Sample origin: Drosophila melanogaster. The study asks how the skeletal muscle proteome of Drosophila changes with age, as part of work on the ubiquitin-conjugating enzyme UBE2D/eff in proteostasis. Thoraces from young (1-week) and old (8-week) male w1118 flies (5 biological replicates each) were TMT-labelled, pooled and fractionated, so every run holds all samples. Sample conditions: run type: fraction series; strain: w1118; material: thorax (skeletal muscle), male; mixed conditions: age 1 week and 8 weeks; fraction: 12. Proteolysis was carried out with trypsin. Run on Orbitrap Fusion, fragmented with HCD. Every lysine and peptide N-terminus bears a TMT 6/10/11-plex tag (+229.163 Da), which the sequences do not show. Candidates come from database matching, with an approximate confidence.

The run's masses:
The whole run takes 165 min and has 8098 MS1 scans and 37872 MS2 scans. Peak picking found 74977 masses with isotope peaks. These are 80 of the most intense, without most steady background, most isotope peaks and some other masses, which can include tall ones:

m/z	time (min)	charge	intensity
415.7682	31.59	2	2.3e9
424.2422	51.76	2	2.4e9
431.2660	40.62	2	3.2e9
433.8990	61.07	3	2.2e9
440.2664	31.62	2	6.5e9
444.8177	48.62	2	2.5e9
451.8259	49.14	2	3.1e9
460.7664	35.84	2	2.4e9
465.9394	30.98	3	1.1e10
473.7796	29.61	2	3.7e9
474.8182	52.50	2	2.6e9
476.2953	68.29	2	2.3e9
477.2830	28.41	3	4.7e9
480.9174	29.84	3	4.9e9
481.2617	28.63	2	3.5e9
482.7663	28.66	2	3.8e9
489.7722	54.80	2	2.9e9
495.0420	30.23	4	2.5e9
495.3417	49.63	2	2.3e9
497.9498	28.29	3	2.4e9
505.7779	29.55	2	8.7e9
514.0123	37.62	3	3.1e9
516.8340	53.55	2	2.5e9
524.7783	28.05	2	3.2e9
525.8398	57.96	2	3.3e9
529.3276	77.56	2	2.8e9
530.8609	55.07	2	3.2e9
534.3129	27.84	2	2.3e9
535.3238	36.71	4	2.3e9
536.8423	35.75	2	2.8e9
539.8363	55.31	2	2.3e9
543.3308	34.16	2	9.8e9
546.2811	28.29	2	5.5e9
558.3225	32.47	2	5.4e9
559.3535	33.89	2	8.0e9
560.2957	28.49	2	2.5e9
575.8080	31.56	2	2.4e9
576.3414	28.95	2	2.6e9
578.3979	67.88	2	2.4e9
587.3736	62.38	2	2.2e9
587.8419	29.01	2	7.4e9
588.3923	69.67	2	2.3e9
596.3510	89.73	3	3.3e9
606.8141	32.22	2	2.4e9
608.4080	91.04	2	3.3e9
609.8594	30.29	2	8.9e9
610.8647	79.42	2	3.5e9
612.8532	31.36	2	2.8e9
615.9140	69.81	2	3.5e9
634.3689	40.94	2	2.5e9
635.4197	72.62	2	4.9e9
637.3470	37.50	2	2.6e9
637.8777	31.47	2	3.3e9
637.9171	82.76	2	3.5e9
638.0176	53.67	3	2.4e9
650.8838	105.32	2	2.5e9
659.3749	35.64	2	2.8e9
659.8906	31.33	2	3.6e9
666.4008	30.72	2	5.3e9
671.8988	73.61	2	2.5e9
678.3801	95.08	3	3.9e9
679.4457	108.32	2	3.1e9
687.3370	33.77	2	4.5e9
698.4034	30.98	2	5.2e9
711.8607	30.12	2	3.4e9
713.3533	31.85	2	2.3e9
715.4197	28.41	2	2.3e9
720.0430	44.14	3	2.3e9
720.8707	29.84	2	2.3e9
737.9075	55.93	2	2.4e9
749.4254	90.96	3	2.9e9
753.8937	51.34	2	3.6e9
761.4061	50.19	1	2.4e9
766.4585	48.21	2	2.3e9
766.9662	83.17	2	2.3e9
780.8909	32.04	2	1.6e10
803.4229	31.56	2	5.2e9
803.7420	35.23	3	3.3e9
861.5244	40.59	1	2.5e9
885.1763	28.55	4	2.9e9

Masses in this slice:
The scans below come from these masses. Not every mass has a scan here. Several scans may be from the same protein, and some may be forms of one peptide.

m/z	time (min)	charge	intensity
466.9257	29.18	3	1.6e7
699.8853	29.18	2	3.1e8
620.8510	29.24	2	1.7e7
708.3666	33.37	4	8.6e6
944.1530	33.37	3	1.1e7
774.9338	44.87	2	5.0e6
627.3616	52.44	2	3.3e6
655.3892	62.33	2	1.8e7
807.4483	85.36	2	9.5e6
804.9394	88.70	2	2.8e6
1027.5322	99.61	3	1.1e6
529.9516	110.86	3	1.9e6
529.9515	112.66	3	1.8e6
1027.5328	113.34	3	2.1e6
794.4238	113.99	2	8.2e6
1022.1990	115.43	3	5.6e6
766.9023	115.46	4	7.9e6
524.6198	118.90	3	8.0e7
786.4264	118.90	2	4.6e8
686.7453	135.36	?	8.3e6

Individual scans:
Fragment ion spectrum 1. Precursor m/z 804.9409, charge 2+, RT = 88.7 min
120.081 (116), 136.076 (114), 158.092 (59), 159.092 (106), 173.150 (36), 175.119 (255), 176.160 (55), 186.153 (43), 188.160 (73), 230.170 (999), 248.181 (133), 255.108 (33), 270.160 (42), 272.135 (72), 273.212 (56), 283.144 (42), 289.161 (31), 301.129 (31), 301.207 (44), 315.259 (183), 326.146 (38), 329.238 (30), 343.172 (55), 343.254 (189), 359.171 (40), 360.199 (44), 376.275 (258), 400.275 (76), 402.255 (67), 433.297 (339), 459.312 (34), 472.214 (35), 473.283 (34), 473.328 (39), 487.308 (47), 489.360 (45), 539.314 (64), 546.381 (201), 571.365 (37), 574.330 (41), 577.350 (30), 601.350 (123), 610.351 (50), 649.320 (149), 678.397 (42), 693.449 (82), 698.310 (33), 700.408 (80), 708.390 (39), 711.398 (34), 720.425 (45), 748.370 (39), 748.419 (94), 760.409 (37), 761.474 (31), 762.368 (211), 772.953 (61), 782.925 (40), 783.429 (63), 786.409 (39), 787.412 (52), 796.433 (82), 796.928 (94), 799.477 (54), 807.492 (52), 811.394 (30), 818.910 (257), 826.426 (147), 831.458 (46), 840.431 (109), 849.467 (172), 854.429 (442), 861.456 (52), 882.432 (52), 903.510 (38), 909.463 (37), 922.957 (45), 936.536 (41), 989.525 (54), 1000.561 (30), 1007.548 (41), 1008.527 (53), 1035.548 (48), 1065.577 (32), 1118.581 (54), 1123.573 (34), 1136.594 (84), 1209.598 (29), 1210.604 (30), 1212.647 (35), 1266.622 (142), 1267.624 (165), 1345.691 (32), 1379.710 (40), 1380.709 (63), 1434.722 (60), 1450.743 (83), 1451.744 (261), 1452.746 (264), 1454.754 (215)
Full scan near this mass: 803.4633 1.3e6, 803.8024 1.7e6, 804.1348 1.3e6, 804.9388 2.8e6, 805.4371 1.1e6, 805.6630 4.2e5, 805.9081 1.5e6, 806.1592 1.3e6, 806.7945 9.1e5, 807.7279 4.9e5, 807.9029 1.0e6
Peak labels: 175.119 -> y1, 289.161 -> y2, 360.199 -> y3, 473.283 -> y4, 574.330 -> y5, 760.409 -> y6, 861.456 -> y7, 1008.527 -> y8, 1209.598 -> y10, 1266.622 -> y11, 343.254 -> b1, 400.275 -> b2, 487.308 -> b3, 601.350 -> b4, 748.419 -> b5, 849.467 -> b6, 1035.548 -> b7, 1136.594 -> b8, 158.092 -> y1-NH3, 272.135 -> y2-NH3, 343.172 -> y3-NH3, 831.458 -> b6-H2O, 1118.581 -> b8-H2O, 315.259 -> a1, 459.312 -> a3, 720.425 -> a5, 1007.548 -> a7, 120.081 -> immonium F, 159.092 -> immonium W, 230.170 -> tag ion, 1210.604 -> y10 iso1, 1267.624 -> y11 iso1
Rank 1: LGSNFTWTIANR (almost certain, 99%)
Protein: LD34582p (Tbcc, Q95TP0)

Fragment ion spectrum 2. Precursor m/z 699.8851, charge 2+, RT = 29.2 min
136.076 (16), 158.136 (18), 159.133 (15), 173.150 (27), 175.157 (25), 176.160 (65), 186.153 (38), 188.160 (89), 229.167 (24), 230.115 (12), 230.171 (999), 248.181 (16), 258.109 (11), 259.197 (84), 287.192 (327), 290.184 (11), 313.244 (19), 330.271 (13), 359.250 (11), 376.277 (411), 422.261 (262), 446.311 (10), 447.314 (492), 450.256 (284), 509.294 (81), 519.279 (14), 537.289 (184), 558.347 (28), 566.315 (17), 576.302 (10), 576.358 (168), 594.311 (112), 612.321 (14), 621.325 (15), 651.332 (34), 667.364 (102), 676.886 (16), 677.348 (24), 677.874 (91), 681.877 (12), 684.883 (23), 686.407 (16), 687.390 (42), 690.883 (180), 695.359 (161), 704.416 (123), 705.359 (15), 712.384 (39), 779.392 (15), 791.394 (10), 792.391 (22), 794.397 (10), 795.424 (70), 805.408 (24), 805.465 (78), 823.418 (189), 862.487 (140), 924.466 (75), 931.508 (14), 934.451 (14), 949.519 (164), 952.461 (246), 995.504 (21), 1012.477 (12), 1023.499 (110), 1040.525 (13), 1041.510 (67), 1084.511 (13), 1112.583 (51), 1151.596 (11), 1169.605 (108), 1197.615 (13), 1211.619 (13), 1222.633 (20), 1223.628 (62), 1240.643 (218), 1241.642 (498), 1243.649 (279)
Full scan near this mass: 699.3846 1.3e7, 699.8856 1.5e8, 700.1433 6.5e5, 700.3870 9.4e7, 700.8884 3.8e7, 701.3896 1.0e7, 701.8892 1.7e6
Peak labels: 376.277 -> y1, 447.314 -> y2, 576.358 -> y3, 704.416 -> y4, 805.465 -> y5, 862.487 -> y6, 949.519 -> y7, 1112.583 -> y8, 287.192 -> b1, 450.256 -> b2, 537.289 -> b3, 594.311 -> b4, 695.359 -> b5, 823.418 -> b6, 952.461 -> b7, 1023.499 -> b8, 359.250 -> y1-NH3, 558.347 -> y3-H2O, 686.407 -> y4-H2O, 687.390 -> y4-NH3, 931.508 -> y7-H2O, 519.279 -> b3-H2O, 576.302 -> b4-H2O, 677.348 -> b5-H2O, 805.408 -> b6-H2O, 934.451 -> b7-H2O, 259.197 -> a1, 422.261 -> a2, 509.294 -> a3, 566.315 -> a4, 667.364 -> a5, 795.424 -> a6, 924.466 -> a7, 995.504 -> a8, 690.883 -> parent-H2O(2+), 230.115 -> int(TQ), 258.109 -> int(QE), 136.076 -> immonium Y, 230.171 -> tag ion
Rank 1: GYSGTQEAK (almost certain, 99%)
Protein: Diuretic hormone class 2 (Dh31, Q9VLK4)

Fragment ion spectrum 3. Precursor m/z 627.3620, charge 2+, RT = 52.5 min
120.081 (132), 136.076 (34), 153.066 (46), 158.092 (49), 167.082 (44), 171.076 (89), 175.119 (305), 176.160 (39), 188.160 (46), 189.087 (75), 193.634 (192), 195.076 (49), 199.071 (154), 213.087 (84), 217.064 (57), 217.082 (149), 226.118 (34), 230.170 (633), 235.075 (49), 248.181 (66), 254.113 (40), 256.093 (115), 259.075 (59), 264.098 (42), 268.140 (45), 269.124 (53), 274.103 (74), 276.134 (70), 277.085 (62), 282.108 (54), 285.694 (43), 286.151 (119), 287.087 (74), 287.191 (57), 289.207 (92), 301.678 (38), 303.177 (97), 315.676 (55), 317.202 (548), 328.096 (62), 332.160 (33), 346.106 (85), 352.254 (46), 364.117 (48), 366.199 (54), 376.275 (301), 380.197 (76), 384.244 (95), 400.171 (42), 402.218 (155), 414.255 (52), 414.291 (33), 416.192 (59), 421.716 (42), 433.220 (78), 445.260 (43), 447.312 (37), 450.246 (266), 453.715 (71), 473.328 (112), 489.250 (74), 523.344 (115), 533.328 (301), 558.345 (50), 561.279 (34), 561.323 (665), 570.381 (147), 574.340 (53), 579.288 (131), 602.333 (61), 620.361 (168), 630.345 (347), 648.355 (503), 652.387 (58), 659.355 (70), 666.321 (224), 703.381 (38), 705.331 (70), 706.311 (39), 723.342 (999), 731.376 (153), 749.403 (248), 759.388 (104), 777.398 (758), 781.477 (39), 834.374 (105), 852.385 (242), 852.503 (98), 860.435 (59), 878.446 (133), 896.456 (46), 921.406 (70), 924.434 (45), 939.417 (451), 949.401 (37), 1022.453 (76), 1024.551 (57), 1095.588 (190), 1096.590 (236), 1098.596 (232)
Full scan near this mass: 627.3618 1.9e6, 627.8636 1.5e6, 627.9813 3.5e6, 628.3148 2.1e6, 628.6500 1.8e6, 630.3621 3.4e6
Peak labels: 376.275 -> y1, 523.344 -> y2, 652.387 -> y3, 852.503 -> y5, 287.191 -> b1, 402.218 -> b2, 489.250 -> b3, 602.333 -> b4, 731.376 -> b5, 878.446 -> b6, 860.435 -> b6-H2O, 574.340 -> a4, 703.381 -> a5, 120.081 -> immonium F, 230.170 -> tag ion
Rank 1: GDSLEFK (highly likely, 90%)
Protein: Ataxin-2 homolog (Atx2, Q8SWR8)

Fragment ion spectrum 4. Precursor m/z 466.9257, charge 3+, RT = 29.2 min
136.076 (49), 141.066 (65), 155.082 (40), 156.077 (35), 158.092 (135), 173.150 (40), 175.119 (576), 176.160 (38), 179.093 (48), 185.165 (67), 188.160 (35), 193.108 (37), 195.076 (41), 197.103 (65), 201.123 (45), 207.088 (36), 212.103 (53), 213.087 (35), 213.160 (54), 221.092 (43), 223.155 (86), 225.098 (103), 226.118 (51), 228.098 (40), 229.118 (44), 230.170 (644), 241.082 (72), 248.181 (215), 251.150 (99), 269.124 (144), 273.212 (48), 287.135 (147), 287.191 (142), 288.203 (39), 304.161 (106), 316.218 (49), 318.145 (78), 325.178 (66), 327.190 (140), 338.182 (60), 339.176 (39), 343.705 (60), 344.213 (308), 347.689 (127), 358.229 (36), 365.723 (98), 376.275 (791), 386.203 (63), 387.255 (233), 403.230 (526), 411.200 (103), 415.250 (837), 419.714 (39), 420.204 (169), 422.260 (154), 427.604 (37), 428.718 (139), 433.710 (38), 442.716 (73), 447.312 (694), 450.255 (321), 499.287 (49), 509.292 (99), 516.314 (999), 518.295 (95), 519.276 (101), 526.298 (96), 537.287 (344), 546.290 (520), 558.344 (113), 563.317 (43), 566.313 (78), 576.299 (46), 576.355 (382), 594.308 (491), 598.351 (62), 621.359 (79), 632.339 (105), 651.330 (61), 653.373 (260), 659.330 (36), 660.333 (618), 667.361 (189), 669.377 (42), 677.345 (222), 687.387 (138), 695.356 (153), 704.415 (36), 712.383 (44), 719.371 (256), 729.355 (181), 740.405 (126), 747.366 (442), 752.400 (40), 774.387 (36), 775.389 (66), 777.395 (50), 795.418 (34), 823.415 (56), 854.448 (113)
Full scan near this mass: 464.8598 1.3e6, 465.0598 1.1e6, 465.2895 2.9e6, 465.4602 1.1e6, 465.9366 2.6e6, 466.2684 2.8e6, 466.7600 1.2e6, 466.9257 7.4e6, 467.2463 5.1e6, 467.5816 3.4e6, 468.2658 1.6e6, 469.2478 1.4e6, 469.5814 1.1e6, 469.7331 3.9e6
The same neutral mass as scan 2, in a different charge state and at about the same time. The peaks in common include that scan's b3, b4, b5, b6, y1, y2, y3 and y4.
Peak labels: 376.275 -> y1, 447.312 -> y2, 576.355 -> y3, 704.415 -> y4, 403.230 -> y5(2+), 287.191 -> b1, 450.255 -> b2, 537.287 -> b3, 594.308 -> b4, 695.356 -> b5, 823.415 -> b6, 558.344 -> y3-H2O, 687.387 -> y4-NH3, 343.705 -> y4-H2O(2+), 519.276 -> b3-H2O, 576.299 -> b4-H2O, 677.345 -> b5-H2O, 422.260 -> a2, 509.292 -> a3, 566.313 -> a4, 667.361 -> a5, 795.418 -> a6, 269.124 -> int(GTQ-H2O), 287.135 -> int(GTQ), 136.076 -> immonium Y, 230.170 -> tag ion
Rank 1: GYSGTQEAK (almost certain, 99%)
Protein: Diuretic hormone class 2 (Dh31, Q9VLK4)

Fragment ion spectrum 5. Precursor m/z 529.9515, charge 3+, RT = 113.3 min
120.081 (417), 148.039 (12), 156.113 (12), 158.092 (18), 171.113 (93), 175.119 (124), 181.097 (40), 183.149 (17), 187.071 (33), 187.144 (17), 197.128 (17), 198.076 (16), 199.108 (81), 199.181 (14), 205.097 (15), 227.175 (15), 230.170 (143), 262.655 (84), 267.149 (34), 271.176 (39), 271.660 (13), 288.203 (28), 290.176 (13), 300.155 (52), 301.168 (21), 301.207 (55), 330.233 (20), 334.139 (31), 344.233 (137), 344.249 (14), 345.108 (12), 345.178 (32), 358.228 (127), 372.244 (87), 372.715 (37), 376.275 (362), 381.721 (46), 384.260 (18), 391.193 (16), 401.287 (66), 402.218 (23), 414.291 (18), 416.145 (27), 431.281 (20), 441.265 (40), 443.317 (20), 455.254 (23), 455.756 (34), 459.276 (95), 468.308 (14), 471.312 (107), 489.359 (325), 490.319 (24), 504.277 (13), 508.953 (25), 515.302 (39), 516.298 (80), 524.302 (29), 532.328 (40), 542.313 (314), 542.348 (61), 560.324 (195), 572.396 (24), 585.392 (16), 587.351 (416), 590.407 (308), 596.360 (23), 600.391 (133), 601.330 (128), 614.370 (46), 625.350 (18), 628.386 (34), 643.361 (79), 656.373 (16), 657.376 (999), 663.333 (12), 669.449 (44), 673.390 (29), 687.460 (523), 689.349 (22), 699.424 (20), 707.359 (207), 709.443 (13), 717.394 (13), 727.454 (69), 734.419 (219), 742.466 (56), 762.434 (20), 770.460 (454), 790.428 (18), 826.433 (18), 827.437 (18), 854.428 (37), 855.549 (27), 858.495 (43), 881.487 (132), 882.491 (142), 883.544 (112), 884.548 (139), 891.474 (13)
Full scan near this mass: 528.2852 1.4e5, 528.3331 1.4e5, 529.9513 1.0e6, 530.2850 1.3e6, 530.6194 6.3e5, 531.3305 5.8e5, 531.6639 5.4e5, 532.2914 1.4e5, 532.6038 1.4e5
Peak labels: 175.119 -> y1, 288.203 -> y2, 401.287 -> y3, 587.351 -> y5, 734.419 -> y6, 881.487 -> y7, 301.207 -> b1, 372.244 -> b2, 459.276 -> b3, 560.324 -> b4, 707.359 -> b5, 854.428 -> b6, 158.092 -> y1-NH3, 271.176 -> y2-NH3, 384.260 -> y3-NH3, 717.394 -> y6-NH3, 441.265 -> b3-H2O, 542.313 -> b4-H2O, 643.361 -> b5-CH4SO, 689.349 -> b5-H2O, 790.428 -> b6-CH4SO, 344.249 -> a2, 431.281 -> a3, 532.328 -> a4, 826.433 -> a6, 300.155 -> int(GEL), 334.139 -> int(FGE), 120.081 -> immonium F, 230.170 -> tag ion, 827.437 -> a6 iso1, 882.491 -> y7 iso1
Rank 1: AASTM(ox)FFGELLR (almost certain, 99%)
Protein: NADH dehydrogenase (ubiquinone) 23 kDa subunit (ND-23, Q9VF27)

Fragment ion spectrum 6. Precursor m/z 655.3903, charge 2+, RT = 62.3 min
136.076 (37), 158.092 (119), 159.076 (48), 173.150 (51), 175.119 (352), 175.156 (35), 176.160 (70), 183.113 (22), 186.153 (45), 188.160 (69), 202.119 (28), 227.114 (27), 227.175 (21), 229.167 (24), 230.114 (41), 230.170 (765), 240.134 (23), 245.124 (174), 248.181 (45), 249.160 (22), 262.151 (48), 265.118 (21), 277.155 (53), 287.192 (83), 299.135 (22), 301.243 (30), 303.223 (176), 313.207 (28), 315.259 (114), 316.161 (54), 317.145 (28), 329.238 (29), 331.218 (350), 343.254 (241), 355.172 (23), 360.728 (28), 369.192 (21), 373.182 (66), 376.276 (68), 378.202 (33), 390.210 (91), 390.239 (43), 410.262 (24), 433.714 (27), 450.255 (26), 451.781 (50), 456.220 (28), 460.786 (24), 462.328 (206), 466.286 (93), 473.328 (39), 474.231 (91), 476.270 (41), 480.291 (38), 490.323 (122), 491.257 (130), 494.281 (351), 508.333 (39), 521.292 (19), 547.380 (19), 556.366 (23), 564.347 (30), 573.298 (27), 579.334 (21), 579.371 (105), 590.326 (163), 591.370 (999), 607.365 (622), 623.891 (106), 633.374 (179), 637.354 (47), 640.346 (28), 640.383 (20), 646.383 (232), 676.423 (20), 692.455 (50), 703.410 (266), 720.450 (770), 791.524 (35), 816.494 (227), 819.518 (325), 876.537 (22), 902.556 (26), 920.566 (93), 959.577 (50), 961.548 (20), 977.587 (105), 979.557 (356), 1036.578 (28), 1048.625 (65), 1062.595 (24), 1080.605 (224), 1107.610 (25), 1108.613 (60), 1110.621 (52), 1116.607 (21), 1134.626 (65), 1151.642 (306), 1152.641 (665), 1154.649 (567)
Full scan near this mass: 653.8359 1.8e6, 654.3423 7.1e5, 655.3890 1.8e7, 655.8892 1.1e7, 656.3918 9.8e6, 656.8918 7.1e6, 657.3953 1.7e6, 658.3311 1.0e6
Peak labels: 175.119 -> y1, 262.151 -> y2, 390.210 -> y4, 491.257 -> y5, 590.326 -> y6, 703.410 -> y7, 816.494 -> y8, 979.557 -> y9, 331.218 -> b1, 494.281 -> b2, 607.365 -> b3, 720.450 -> b4, 819.518 -> b5, 920.566 -> b6, 977.587 -> b7, 1048.625 -> b8, 158.092 -> y1-NH3, 245.124 -> y2-NH3, 316.161 -> y3-NH3, 373.182 -> y4-NH3, 474.231 -> y5-NH3, 573.298 -> y6-NH3, 961.548 -> y9-H2O, 476.270 -> b2-H2O, 902.556 -> b6-H2O, 959.577 -> b7-H2O, 303.223 -> a1, 466.286 -> a2, 579.371 -> a3, 692.455 -> a4, 791.524 -> a5, 646.383 -> parent-H2O(2+), 159.076 -> int(TG), 227.175 -> int(LL), 230.114 -> int(TGA), 249.160 -> int(YL-CO), 277.155 -> int(YL), 317.145 -> int(TGAS), 390.239 -> int(YLL), 136.076 -> immonium Y, 230.170 -> tag ion
Rank 1: TYLLVTGASR (almost certain, 99%)
Protein: Sepiapterin reductase (CG12117, B4F5L3)

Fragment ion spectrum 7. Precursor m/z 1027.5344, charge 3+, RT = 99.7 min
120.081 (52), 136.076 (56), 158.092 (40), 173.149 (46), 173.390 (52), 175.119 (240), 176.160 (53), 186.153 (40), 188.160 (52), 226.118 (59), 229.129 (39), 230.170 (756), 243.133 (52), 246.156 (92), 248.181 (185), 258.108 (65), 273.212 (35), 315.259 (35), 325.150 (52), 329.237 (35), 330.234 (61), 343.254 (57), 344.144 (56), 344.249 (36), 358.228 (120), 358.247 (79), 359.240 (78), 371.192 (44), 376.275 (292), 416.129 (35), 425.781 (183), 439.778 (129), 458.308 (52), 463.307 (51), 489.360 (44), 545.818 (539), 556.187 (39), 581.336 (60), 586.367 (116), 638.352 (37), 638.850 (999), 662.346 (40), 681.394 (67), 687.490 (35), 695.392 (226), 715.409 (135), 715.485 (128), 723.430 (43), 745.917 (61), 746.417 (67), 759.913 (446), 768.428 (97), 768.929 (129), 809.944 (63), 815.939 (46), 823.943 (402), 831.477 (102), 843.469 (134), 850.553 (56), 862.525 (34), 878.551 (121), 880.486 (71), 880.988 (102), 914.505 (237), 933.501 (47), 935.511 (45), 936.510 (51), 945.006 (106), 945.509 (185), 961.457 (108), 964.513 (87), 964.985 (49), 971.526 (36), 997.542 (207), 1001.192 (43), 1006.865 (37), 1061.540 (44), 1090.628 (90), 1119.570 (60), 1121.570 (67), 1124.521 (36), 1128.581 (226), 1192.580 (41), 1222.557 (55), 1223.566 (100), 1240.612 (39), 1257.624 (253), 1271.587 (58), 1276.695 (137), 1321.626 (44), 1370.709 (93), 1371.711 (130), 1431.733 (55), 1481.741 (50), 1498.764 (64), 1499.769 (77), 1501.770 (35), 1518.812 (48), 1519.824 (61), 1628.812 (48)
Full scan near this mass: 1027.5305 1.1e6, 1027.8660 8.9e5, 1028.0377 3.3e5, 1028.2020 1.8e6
Peak labels: 175.119 -> y1, 246.156 -> y2, 359.240 -> y3, 458.308 -> y4, 586.367 -> y5, 715.409 -> y6, 843.469 -> y7, 914.505 -> y8, 1061.540 -> y9, 1192.580 -> y10, 1321.626 -> y11, 358.228 -> b1, 715.485 -> b2, 358.247 -> b2(2+), 878.551 -> b3, 439.778 -> b3(2+), 1090.628 -> b5, 545.818 -> b5(2+), 581.336 -> b6(2+), 1276.695 -> b7, 638.850 -> b7(2+), 695.392 -> b8(2+), 1518.812 -> b9, 759.913 -> b9(2+), 823.943 -> b10(2+), 880.486 -> b11(2+), 945.006 -> b12(2+), 1119.570 -> b15(2+), 158.092 -> y1-NH3, 229.129 -> y2-NH3, 997.542 -> y9-CH4SO, 1128.581 -> y10-CH4SO, 1257.624 -> y11-CH4SO, 1370.709 -> y12-CH4SO, 1498.764 -> y13-CH4SO, 330.234 -> a1, 687.490 -> a2, 850.553 -> a3, 243.133 -> int(LE), 258.108 -> int(EQ), 371.192 -> int(LEQ), 136.076 -> immonium Y, 230.170 -> tag ion, 880.988 -> b11(2+) iso1, 945.509 -> b12(2+) iso1, 1371.711 -> y12-CH4SO iso1, 1499.769 -> y13-CH4SO iso1, 1519.824 -> b9 iso1
Rank 1: QKYPDADLEQLEMM(ox)AQEQVLAR (highly likely, 95%)
Protein: Sodium/calcium exchanger Calx (Calx, Q9VDG5)

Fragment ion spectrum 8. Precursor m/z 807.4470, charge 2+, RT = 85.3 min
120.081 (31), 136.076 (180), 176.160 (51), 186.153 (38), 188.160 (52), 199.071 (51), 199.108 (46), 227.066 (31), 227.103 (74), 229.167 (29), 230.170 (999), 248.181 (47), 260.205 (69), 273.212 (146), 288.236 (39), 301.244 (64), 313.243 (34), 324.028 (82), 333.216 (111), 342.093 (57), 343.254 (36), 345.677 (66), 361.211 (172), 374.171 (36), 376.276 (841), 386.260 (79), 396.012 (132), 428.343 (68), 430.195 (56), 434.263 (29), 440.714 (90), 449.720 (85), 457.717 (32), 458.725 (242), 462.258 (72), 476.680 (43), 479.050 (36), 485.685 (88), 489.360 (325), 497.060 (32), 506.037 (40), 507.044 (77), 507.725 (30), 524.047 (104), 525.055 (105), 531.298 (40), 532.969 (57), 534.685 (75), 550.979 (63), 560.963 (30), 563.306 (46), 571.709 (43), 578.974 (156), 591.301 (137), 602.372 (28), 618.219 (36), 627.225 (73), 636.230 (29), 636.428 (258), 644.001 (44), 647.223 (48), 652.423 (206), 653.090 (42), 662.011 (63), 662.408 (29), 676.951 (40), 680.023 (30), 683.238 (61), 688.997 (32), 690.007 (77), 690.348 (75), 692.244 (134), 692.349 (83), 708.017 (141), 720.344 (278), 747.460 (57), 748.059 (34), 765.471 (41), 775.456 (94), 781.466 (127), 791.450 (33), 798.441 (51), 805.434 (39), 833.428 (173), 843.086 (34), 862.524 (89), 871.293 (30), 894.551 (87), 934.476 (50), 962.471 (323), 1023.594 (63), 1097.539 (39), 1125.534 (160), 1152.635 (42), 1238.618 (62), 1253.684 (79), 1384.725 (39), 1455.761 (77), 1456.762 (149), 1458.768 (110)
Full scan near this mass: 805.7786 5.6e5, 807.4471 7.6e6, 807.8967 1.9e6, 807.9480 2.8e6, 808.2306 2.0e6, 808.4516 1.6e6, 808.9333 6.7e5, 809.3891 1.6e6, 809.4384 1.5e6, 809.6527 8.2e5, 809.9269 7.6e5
Peak labels: 376.276 -> y1, 489.360 -> y2, 652.423 -> y3, 781.466 -> y4, 894.551 -> y5, 1023.594 -> y6, 1152.635 -> y7, 1253.684 -> y8, 361.211 -> b1, 462.258 -> b2, 591.301 -> b3, 720.344 -> b4, 833.428 -> b5, 962.471 -> b6, 1125.534 -> b7, 1238.618 -> b8, 333.216 -> a1, 434.263 -> a2, 563.306 -> a3, 692.349 -> a4, 805.434 -> a5, 934.476 -> a6, 1097.539 -> a7, 798.441 -> parent-H2O(2+), 136.076 -> immonium Y, 230.170 -> tag ion
Rank 1: MTEELEYLK (almost certain, 99%)
Protein: Serine/threonine-protein kinase Genghis Khan (gek, Q9W1B0)

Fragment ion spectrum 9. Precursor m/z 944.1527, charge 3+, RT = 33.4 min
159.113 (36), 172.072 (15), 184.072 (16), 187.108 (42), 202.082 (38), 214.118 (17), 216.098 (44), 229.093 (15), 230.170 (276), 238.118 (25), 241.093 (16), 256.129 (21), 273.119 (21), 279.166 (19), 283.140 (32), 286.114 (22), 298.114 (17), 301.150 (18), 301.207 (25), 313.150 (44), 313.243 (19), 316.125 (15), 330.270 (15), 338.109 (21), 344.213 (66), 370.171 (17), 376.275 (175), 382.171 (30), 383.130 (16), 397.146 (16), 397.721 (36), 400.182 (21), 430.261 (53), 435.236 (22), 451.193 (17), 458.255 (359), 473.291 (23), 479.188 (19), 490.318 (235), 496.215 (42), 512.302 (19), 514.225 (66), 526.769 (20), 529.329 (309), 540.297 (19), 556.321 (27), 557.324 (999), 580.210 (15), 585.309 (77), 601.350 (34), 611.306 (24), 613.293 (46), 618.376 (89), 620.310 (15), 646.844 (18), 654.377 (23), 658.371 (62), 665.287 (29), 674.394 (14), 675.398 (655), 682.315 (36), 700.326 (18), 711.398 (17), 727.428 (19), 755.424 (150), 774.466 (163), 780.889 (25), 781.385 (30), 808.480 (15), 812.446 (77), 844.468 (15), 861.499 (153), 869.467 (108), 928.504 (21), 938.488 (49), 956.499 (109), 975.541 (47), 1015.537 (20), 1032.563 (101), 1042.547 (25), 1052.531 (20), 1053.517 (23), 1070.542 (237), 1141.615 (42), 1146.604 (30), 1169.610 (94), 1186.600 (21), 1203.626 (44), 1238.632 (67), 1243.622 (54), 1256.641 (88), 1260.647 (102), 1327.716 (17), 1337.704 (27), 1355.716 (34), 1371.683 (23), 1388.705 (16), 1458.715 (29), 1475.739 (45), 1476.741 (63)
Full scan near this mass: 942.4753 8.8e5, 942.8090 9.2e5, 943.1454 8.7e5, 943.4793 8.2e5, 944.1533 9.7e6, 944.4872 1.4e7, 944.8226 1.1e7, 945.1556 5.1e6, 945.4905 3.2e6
Peak labels: 376.275 -> y1, 490.318 -> y2, 618.376 -> y3, 675.398 -> y4, 774.466 -> y5, 861.499 -> y6, 975.541 -> y7, 1032.563 -> y8, 1146.604 -> y9, 1203.626 -> y10, 1260.647 -> y11, 1388.705 -> y12, 1475.739 -> y13, 344.213 -> b1, 458.255 -> b2, 557.324 -> b3, 654.377 -> b4, 755.424 -> b5, 812.446 -> b6, 869.467 -> b7, 956.499 -> b8, 1070.542 -> b9, 1169.610 -> b10, 1256.641 -> b11, 1355.716 -> b12, 473.291 -> y2-NH3, 601.350 -> y3-NH3, 658.371 -> y4-NH3, 844.468 -> y6-NH3, 1015.537 -> y8-NH3, 1186.600 -> y10-NH3, 1243.622 -> y11-NH3, 1371.683 -> y12-NH3, 1458.715 -> y13-NH3, 540.297 -> b3-NH3, 1052.531 -> b9-H2O, 1053.517 -> b9-NH3, 1238.632 -> b11-H2O, 1337.704 -> b12-H2O, 430.261 -> a2, 529.329 -> a3, 727.428 -> a5, 928.504 -> a8, 1042.547 -> a9, 1141.615 -> a10, 1327.716 -> a12, 159.113 -> int(VS-CO), 172.072 -> int(GN), 184.072 -> int(SN-H2O), 187.108 -> int(VS), 202.082 -> int(SN), 214.118 -> int(NV), 216.098 -> int(SQ), 229.093 -> int(GGN), 238.118 -> int(PTG-H2O), 256.129 -> int(PTG), 273.119 -> int(SQG), 283.140 -> int(SNV-H2O), 286.114 -> int(NGN), 301.150 -> int(SNV), 313.150 -> int(PTGG), 316.125 -> int(GGSN), 400.182 -> int(PTGGS), 514.225 -> int(PTGGSN), 230.170 -> tag ion, 1476.741 -> y13 iso1
Rank 1: NNVPTGGSNVSVSQGGNGNSVGQNK (almost certain, 99%)
Protein: Ataxin-2 homolog (Atx2, Q8SWR8)

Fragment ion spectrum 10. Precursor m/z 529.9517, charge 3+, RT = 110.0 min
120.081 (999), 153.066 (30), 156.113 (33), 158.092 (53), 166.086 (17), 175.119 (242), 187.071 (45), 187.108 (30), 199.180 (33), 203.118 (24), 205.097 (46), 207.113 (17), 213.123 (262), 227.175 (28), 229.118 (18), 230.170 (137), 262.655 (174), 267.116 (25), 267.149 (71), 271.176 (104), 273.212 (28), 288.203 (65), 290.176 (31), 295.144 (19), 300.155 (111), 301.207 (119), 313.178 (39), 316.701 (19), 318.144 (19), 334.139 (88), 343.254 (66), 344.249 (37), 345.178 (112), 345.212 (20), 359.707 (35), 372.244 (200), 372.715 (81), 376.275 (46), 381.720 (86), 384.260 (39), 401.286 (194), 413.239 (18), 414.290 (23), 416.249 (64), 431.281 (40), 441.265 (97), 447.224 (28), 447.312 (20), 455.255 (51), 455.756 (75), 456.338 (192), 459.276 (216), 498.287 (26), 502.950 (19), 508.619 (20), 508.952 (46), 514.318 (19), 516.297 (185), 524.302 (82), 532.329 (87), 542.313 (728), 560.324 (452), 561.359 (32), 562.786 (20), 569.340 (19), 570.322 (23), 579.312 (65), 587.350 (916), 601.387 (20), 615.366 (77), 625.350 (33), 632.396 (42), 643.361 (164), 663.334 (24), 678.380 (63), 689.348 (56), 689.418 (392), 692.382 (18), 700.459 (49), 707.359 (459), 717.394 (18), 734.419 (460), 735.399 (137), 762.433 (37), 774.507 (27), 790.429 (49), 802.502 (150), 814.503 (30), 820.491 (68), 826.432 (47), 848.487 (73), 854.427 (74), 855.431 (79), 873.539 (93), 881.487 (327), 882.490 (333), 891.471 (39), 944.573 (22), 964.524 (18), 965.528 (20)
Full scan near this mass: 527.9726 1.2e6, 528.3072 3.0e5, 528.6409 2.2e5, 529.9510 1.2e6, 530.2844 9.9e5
The same precursor as scan 5, but 3 min earlier. Shared peaks include that scan's b5, b6, y1, y2, y3, y5, y6 and y7.
Peak labels: 175.119 -> y1, 288.203 -> y2, 401.286 -> y3, 587.350 -> y5, 734.419 -> y6, 881.487 -> y7, 301.207 -> b1, 372.244 -> b2, 459.276 -> b3, 560.324 -> b4, 707.359 -> b5, 854.427 -> b6, 158.092 -> y1-NH3, 271.176 -> y2-NH3, 384.260 -> y3-NH3, 569.340 -> y5-H2O, 570.322 -> y5-NH3, 717.394 -> y6-NH3, 964.524 -> y8-CH4SO, 441.265 -> b3-H2O, 542.313 -> b4-H2O, 643.361 -> b5-CH4SO, 689.348 -> b5-H2O, 790.429 -> b6-CH4SO, 273.212 -> a1, 344.249 -> a2, 431.281 -> a3, 532.329 -> a4, 826.432 -> a6, 508.619 -> parent-CH4SO(3+), 187.071 -> int(GE), 199.180 -> int(LL-CO), 205.097 -> int(FG), 227.175 -> int(LL), 267.149 -> int(FF-CO), 295.144 -> int(FF), 300.155 -> int(GEL), 334.139 -> int(FGE), 413.239 -> int(GELL), 447.224 -> int(FGEL), 120.081 -> immonium F, 230.170 -> tag ion, 855.431 -> b6 iso1, 882.490 -> y7 iso1, 965.528 -> y8-CH4SO iso1
Rank 1: AASTM(ox)FFGELLR (almost certain, 99%)
Protein: NADH dehydrogenase (ubiquinone) 23 kDa subunit (ND-23, Q9VF27)

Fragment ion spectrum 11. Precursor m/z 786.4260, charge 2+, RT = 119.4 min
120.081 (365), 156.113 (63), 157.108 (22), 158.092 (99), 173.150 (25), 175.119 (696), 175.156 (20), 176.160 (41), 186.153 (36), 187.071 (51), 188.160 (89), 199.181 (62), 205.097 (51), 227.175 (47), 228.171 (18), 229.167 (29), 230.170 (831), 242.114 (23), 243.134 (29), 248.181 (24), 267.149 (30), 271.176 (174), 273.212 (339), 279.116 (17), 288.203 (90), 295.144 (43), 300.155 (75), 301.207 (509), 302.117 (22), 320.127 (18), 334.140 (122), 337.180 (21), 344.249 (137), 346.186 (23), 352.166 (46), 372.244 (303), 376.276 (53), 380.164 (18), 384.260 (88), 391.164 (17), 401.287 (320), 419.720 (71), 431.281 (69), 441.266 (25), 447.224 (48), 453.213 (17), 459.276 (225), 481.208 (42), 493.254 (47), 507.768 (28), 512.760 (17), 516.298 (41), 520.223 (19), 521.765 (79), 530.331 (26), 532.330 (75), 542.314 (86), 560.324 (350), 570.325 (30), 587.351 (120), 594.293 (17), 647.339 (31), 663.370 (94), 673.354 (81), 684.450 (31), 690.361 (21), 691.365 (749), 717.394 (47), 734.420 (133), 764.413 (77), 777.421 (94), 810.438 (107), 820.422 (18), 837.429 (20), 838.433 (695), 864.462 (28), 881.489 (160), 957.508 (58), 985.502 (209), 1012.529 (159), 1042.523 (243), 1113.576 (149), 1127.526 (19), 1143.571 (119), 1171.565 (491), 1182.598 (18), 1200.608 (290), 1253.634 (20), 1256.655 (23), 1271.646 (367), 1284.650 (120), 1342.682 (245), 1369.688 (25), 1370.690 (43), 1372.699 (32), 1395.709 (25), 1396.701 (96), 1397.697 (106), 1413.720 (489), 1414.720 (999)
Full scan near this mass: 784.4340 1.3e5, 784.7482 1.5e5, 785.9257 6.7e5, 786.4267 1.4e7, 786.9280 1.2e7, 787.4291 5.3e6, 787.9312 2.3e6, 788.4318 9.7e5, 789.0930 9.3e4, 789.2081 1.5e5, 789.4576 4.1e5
Against scan 5, this peptide measures about 16.00 Da lighter. The peaks in common include that scan's b3, b4, y1, y2, y3, y5, y6 and y7. Shifted by that mass: scan 5's b5 to 691.365, b6 to 838.433.
Peak labels: 175.119 -> y1, 288.203 -> y2, 401.287 -> y3, 530.331 -> y4, 587.351 -> y5, 734.420 -> y6, 881.489 -> y7, 1012.529 -> y8, 1113.576 -> y9, 1200.608 -> y10, 1271.646 -> y11, 301.207 -> b1, 372.244 -> b2, 459.276 -> b3, 560.324 -> b4, 691.365 -> b5, 838.433 -> b6, 985.502 -> b7, 1042.523 -> b8, 1171.565 -> b9, 1284.650 -> b10, 157.108 -> y1-H2O, 158.092 -> y1-NH3, 271.176 -> y2-NH3, 384.260 -> y3-NH3, 570.325 -> y5-NH3, 717.394 -> y6-NH3, 864.462 -> y7-NH3, 1182.598 -> y10-H2O, 1253.634 -> y11-H2O, 441.266 -> b3-H2O, 542.314 -> b4-H2O, 673.354 -> b5-H2O, 820.422 -> b6-H2O, 273.212 -> a1, 344.249 -> a2, 431.281 -> a3, 532.330 -> a4, 663.370 -> a5, 810.438 -> a6, 957.508 -> a7, 1143.571 -> a9, 1256.655 -> a10, 777.421 -> parent-H2O(2+), 187.071 -> int(GE), 199.181 -> int(LL-CO), 205.097 -> int(FG), 227.175 -> int(LL), 243.134 -> int(EL), 267.149 -> int(FF-CO), 279.116 -> int(MF), 295.144 -> int(FF), 300.155 -> int(GEL), 302.117 -> int(STM-H2O), 320.127 -> int(STM), 334.140 -> int(FGE), 352.166 -> int(FFG), 380.164 -> int(TMF), 391.164 -> int(ASTM), 447.224 -> int(FGEL), 481.208 -> int(FFGE), 120.081 -> immonium F, 230.170 -> tag ion
Rank 1: AASTMFFGELLR (almost certain, 99%)
Protein: NADH dehydrogenase (ubiquinone) 23 kDa subunit (ND-23, Q9VF27)

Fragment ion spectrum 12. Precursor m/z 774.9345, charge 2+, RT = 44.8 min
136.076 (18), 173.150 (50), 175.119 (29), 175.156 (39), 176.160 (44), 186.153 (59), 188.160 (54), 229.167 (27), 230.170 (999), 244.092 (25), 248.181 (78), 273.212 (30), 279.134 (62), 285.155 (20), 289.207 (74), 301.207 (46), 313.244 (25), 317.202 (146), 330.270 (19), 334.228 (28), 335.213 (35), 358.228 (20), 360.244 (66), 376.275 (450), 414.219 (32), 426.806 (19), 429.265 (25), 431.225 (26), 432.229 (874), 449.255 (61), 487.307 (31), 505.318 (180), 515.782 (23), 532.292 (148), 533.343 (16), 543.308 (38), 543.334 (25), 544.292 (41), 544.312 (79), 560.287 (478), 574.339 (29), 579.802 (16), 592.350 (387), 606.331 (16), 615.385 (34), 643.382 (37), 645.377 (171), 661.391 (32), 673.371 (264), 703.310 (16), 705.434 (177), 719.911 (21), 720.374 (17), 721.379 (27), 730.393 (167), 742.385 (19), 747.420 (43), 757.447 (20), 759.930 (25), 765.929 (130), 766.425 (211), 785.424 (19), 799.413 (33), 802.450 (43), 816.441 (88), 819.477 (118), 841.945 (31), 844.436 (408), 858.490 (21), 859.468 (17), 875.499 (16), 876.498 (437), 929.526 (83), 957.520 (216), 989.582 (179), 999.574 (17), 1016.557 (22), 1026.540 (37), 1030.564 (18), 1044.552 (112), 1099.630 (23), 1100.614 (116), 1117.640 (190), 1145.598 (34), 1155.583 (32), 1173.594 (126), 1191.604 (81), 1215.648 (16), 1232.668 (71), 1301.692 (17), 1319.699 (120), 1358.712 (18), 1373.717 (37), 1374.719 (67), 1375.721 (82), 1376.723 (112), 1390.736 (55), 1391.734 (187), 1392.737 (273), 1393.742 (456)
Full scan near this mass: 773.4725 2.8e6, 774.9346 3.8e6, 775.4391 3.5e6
Peak labels: 376.275 -> y1, 505.318 -> y2, 592.350 -> y3, 705.434 -> y4, 819.477 -> y5, 876.498 -> y6, 989.582 -> y7, 1117.640 -> y8, 1232.668 -> y9, 317.202 -> b1, 432.229 -> b2, 560.287 -> b3, 673.371 -> b4, 730.393 -> b5, 844.436 -> b6, 957.520 -> b7, 1044.552 -> b8, 1173.594 -> b9, 487.307 -> y2-H2O, 574.339 -> y3-H2O, 802.450 -> y5-NH3, 858.490 -> y6-H2O, 859.468 -> y6-NH3, 1099.630 -> y8-H2O, 1100.614 -> y8-NH3, 1215.648 -> y9-NH3, 414.219 -> b2-H2O, 1026.540 -> b8-H2O, 1155.583 -> b9-H2O, 289.207 -> a1, 532.292 -> a3, 645.377 -> a4, 816.441 -> a6, 929.526 -> a7, 1016.557 -> a8, 1145.598 -> a9, 765.929 -> parent-H2O(2+), 766.425 -> parent-NH3(2+), 244.092 -> int(DQ), 285.155 -> int(LGN), 230.170 -> tag ion
Rank 1: SDQLGNLSEK (almost certain, 99%)
Protein: Large ribosomal subunit protein mL50 (mRpL50, Q9V3E3)

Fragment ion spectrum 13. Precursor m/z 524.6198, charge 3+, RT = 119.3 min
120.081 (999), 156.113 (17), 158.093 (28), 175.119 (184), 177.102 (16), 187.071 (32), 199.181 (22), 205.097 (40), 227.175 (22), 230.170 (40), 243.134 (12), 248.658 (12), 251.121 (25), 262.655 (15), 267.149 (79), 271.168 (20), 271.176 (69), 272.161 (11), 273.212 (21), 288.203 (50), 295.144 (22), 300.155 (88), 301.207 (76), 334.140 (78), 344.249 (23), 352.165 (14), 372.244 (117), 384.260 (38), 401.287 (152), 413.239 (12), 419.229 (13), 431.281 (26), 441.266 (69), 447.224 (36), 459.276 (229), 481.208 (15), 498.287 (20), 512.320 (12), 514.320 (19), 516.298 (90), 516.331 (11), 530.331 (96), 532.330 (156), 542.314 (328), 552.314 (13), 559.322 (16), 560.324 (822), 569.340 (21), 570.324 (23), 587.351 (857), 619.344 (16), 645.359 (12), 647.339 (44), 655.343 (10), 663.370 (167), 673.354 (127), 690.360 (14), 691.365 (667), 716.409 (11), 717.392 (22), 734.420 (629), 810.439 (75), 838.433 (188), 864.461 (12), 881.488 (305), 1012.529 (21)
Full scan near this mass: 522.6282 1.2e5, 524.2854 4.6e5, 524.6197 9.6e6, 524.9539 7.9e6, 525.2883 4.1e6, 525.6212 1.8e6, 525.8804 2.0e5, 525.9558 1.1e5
Same neutral mass as scan 11, in a different charge state and at about the same time. Recurring here: that scan's y1, y2, y3, y4, y5, y6, y7 and y8.
Peak labels: 175.119 -> y1, 288.203 -> y2, 401.287 -> y3, 530.331 -> y4, 587.351 -> y5, 734.420 -> y6, 881.488 -> y7, 1012.529 -> y8, 301.207 -> b1, 372.244 -> b2, 459.276 -> b3, 560.324 -> b4, 691.365 -> b5, 838.433 -> b6, 158.093 -> y1-NH3, 271.176 -> y2-NH3, 384.260 -> y3-NH3, 512.320 -> y4-H2O, 569.340 -> y5-H2O, 570.324 -> y5-NH3, 716.409 -> y6-H2O, 717.392 -> y6-NH3, 864.461 -> y7-NH3, 441.266 -> b3-H2O, 542.314 -> b4-H2O, 673.354 -> b5-H2O, 273.212 -> a1, 344.249 -> a2, 431.281 -> a3, 532.330 -> a4, 663.370 -> a5, 810.439 -> a6, 177.102 -> int(FG-CO), 187.071 -> int(GE), 199.181 -> int(LL-CO), 205.097 -> int(FG), 227.175 -> int(LL), 243.134 -> int(EL), 267.149 -> int(FF-CO), 295.144 -> int(FF), 300.155 -> int(GEL), 334.140 -> int(FGE), 352.165 -> int(FFG), 413.239 -> int(GELL), 447.224 -> int(FGEL), 481.208 -> int(FFGE), 120.081 -> immonium F, 230.170 -> tag ion
Rank 1: AASTMFFGELLR (almost certain, 99%)
Protein: NADH dehydrogenase (ubiquinone) 23 kDa subunit (ND-23, Q9VF27)

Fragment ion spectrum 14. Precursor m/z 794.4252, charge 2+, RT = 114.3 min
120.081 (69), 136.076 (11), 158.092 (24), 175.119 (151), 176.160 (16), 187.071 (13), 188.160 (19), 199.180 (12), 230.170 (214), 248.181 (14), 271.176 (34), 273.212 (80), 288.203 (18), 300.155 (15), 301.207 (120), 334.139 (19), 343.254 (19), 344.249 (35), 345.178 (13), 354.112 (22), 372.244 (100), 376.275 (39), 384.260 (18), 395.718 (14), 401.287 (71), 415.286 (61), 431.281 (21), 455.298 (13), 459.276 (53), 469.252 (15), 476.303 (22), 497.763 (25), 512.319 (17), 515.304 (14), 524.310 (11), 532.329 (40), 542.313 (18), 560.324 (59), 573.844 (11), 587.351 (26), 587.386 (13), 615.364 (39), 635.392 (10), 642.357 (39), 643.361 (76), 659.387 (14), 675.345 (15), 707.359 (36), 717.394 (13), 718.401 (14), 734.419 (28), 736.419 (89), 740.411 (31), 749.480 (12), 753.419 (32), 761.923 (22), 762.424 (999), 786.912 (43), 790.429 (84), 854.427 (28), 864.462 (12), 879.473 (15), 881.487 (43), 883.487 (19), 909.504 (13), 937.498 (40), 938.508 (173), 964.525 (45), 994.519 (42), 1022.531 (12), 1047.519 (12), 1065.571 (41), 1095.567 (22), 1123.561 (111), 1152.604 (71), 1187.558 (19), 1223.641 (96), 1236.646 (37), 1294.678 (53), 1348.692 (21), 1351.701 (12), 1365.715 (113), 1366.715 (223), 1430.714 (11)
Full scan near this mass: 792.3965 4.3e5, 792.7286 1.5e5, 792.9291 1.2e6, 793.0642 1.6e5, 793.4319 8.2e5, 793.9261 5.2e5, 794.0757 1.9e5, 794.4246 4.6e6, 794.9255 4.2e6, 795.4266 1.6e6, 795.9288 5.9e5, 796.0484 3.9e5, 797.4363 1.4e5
The same neutral mass as scan 10, at another charge, but 4 min later. Recurring here: scan 10's b5, b6, y1, y2, y3, y5, y6 and y7.
Peak labels: 175.119 -> y1, 288.203 -> y2, 401.287 -> y3, 587.351 -> y5, 734.419 -> y6, 881.487 -> y7, 301.207 -> b1, 372.244 -> b2, 459.276 -> b3, 560.324 -> b4, 707.359 -> b5, 854.427 -> b6, 1187.558 -> b9, 158.092 -> y1-NH3, 271.176 -> y2-NH3, 384.260 -> y3-NH3, 512.319 -> y4-H2O, 717.394 -> y6-NH3, 864.462 -> y7-NH3, 964.525 -> y8-CH4SO, 1065.571 -> y9-CH4SO, 1152.604 -> y10-CH4SO, 1223.641 -> y11-CH4SO, 542.313 -> b4-H2O, 643.361 -> b5-CH4SO, 790.429 -> b6-CH4SO, 937.498 -> b7-CH4SO, 994.519 -> b8-CH4SO, 1123.561 -> b9-CH4SO, 1236.646 -> b10-CH4SO, 273.212 -> a1, 344.249 -> a2, 431.281 -> a3, 532.329 -> a4, 762.424 -> parent-CH4SO(2+), 300.155 -> int(GEL), 334.139 -> int(FGE), 120.081 -> immonium F, 230.170 -> tag ion
Rank 1: AASTM(ox)FFGELLR (almost certain, 99%)
Protein: NADH dehydrogenase (ubiquinone) 23 kDa subunit (ND-23, Q9VF27)

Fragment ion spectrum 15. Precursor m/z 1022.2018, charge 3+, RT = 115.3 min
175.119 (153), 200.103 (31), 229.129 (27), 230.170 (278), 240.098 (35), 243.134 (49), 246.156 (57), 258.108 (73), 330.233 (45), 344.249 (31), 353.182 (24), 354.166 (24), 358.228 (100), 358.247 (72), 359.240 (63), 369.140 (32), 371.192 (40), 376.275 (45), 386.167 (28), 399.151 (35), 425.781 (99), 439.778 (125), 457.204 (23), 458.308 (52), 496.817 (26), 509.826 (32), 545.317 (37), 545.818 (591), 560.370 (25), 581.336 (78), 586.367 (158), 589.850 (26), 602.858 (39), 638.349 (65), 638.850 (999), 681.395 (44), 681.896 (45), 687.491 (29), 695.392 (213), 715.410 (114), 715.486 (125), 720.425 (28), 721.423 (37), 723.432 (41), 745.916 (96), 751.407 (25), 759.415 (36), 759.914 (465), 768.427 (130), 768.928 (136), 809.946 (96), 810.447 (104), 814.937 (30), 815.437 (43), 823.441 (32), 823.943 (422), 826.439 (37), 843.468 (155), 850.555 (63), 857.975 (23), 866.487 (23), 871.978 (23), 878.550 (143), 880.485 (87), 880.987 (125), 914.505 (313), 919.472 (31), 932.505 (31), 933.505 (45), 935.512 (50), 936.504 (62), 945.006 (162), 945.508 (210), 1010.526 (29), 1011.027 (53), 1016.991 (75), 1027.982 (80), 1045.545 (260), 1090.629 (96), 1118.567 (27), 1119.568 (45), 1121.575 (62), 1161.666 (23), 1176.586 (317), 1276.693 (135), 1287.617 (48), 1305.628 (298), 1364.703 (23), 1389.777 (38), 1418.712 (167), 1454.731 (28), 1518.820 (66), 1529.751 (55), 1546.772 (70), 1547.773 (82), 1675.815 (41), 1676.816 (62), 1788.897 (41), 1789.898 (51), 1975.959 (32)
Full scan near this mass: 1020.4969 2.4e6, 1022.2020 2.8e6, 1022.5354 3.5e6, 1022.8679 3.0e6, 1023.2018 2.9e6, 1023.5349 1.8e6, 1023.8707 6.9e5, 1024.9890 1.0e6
Relative to scan 7, this peptide measures about 16.00 Da lighter. Recurring here: that scan's y1, y2, y3, y4, y5, y6, y7 and y8. Shifted by that mass: that scan's y9 to 1045.545, y10 to 1176.586, y11 to 1305.628.
Peak labels: 175.119 -> y1, 246.156 -> y2, 359.240 -> y3, 458.308 -> y4, 586.367 -> y5, 715.410 -> y6, 843.468 -> y7, 914.505 -> y8, 1045.545 -> y9, 1176.586 -> y10, 1305.628 -> y11, 1418.712 -> y12, 1546.772 -> y13, 1675.815 -> y14, 1788.897 -> y15, 358.228 -> b1, 715.486 -> b2, 358.247 -> b2(2+), 878.550 -> b3, 439.778 -> b3(2+), 1090.629 -> b5, 545.818 -> b5(2+), 1161.666 -> b6, 581.336 -> b6(2+), 1276.693 -> b7, 638.850 -> b7(2+), 1389.777 -> b8, 695.392 -> b8(2+), 1518.820 -> b9, 759.914 -> b9(2+), 823.943 -> b10(2+), 880.485 -> b11(2+), 945.006 -> b12(2+), 1010.526 -> b13(2+), 229.129 -> y2-NH3, 826.439 -> y7-NH3, 1287.617 -> y11-H2O, 1529.751 -> y13-NH3, 751.407 -> b9-NH3(2+), 814.937 -> b10-H2O(2+), 815.437 -> b10-NH3(2+), 871.978 -> b11-NH3(2+), 330.233 -> a1, 687.491 -> a2, 850.555 -> a3, 200.103 -> int(AQ), 240.098 -> int(EQ-H2O), 243.134 -> int(LE), 258.108 -> int(EQ), 353.182 -> int(LEQ-H2O), 371.192 -> int(LEQ), 386.167 -> int(QEQ), 399.151 -> int(PDAD), 457.204 -> int(AQEQ), 230.170 -> tag ion, 880.987 -> b11(2+) iso1, 945.508 -> b12(2+) iso1, 1011.027 -> b13(2+) iso1, 1547.773 -> y13 iso1, 1676.816 -> y14 iso1, 1789.898 -> y15 iso1
Rank 1: QKYPDADLEQLEMMAQEQVLAR (almost certain, 99%)
Protein: Sodium/calcium exchanger Calx (Calx, Q9VDG5)

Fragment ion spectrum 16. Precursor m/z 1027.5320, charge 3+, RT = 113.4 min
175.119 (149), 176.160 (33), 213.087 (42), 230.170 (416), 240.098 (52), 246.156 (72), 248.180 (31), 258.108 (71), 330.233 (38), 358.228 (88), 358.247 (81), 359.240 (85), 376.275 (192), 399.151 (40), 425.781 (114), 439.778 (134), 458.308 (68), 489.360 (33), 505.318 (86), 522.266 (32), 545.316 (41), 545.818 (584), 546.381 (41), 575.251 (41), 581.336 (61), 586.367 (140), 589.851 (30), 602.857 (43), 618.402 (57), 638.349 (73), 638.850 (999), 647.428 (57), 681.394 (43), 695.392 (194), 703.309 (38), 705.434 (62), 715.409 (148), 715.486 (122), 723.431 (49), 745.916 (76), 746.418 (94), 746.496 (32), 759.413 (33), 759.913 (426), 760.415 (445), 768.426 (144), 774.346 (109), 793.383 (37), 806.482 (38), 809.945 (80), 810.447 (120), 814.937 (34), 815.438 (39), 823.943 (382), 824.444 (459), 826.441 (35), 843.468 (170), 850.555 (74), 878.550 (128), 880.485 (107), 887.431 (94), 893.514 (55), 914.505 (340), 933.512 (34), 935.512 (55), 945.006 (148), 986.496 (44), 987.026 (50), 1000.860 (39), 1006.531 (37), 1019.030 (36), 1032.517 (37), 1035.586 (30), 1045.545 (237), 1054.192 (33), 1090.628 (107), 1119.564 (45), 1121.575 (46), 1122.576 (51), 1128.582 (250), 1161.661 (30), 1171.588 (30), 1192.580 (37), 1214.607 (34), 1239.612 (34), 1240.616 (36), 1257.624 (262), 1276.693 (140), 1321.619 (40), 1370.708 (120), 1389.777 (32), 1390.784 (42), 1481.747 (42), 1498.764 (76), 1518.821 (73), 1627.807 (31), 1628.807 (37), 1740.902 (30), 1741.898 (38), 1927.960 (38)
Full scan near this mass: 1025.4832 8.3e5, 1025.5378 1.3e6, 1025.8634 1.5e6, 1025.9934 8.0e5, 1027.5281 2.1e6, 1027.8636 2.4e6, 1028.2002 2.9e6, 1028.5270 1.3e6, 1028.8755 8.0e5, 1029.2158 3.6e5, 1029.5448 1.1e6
Same precursor as scan 7, but 14 min later. A modification may sit on another residue here, which would move the fragments between the two sites. The peaks in common include that scan's y3, y4, y5, y6, y7, y8, y10 and y11.
Peak labels: 175.119 -> y1, 246.156 -> y2, 359.240 -> y3, 458.308 -> y4, 586.367 -> y5, 715.409 -> y6, 843.468 -> y7, 914.505 -> y8, 1045.545 -> y9, 1192.580 -> y10, 1321.619 -> y11, 358.228 -> b1, 715.486 -> b2, 358.247 -> b2(2+), 878.550 -> b3, 439.778 -> b3(2+), 1090.628 -> b5, 545.818 -> b5(2+), 1161.661 -> b6, 581.336 -> b6(2+), 1276.693 -> b7, 638.850 -> b7(2+), 1389.777 -> b8, 695.392 -> b8(2+), 1518.821 -> b9, 759.913 -> b9(2+), 823.943 -> b10(2+), 880.485 -> b11(2+), 945.006 -> b12(2+), 1119.564 -> b15(2+), 826.441 -> y7-NH3, 1128.582 -> y10-CH4SO, 1257.624 -> y11-CH4SO, 1370.708 -> y12-CH4SO, 1498.764 -> y13-CH4SO, 1627.807 -> y14-CH4SO, 1740.902 -> y15-CH4SO, 814.937 -> b10-H2O(2+), 330.233 -> a1, 850.555 -> a3, 213.087 -> int(PD), 240.098 -> int(EQ-H2O), 258.108 -> int(EQ), 399.151 -> int(PDAD), 230.170 -> tag ion, 760.415 -> b9(2+) iso1, 815.438 -> b10-H2O(2+) iso1, 824.444 -> b10(2+) iso1, 1390.784 -> b8 iso1, 1628.807 -> y14-CH4SO iso1, 1741.898 -> y15-CH4SO iso1
Rank 1: QKYPDADLEQLEM(ox)MAQEQVLAR (almost certain, 98%)
Protein: Sodium/calcium exchanger Calx (Calx, Q9VDG5)

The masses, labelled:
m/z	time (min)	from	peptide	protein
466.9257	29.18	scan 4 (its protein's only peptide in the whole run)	GYSGTQEAK	Dh31 (rests on one peptide)
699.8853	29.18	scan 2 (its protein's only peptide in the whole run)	GYSGTQEAK	Dh31 (rests on one peptide)
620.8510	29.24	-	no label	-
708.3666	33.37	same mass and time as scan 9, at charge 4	NNVPTGGSNVSVSQGGNGNSVGQNK	Atx2
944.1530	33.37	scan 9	NNVPTGGSNVSVSQGGNGNSVGQNK	Atx2
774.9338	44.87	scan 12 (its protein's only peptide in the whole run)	SDQLGNLSEK	mRpL50 (rests on one peptide)
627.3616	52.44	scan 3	GDSLEFK	Atx2
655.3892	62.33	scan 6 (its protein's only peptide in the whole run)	TYLLVTGASR	Sepiapterin reductase (B4F5L3) (rests on one peptide)
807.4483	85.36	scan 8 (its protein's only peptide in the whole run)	MTEELEYLK	gek (rests on one peptide)
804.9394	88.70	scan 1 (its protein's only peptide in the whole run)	LGSNFTWTIANR	Tbcc (rests on one peptide)
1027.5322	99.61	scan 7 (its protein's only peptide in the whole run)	QKYPDADLEQLEMM(ox)AQEQVLAR	Calx (rests on one peptide)
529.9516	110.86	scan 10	AASTM(ox)FFGELLR	ND-23
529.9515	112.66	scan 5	AASTM(ox)FFGELLR	ND-23
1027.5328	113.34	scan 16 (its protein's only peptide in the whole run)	QKYPDADLEQLEM(ox)MAQEQVLAR	Calx (rests on one peptide)
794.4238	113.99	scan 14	AASTM(ox)FFGELLR	ND-23
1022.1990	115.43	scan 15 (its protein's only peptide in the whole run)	QKYPDADLEQLEMMAQEQVLAR	Calx (rests on one peptide)
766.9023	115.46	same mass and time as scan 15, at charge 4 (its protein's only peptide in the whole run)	QKYPDADLEQLEMMAQEQVLAR	Calx (rests on one peptide)
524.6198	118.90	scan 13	AASTMFFGELLR	ND-23
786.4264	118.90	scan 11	AASTMFFGELLR	ND-23
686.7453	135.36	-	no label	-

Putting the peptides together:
- Scans 3 and 9: 2 peptides of Ataxin-2 homolog (Atx2, Q8SWR8). These scans cover residues 219-225 and 419-443 of its 1084 residues.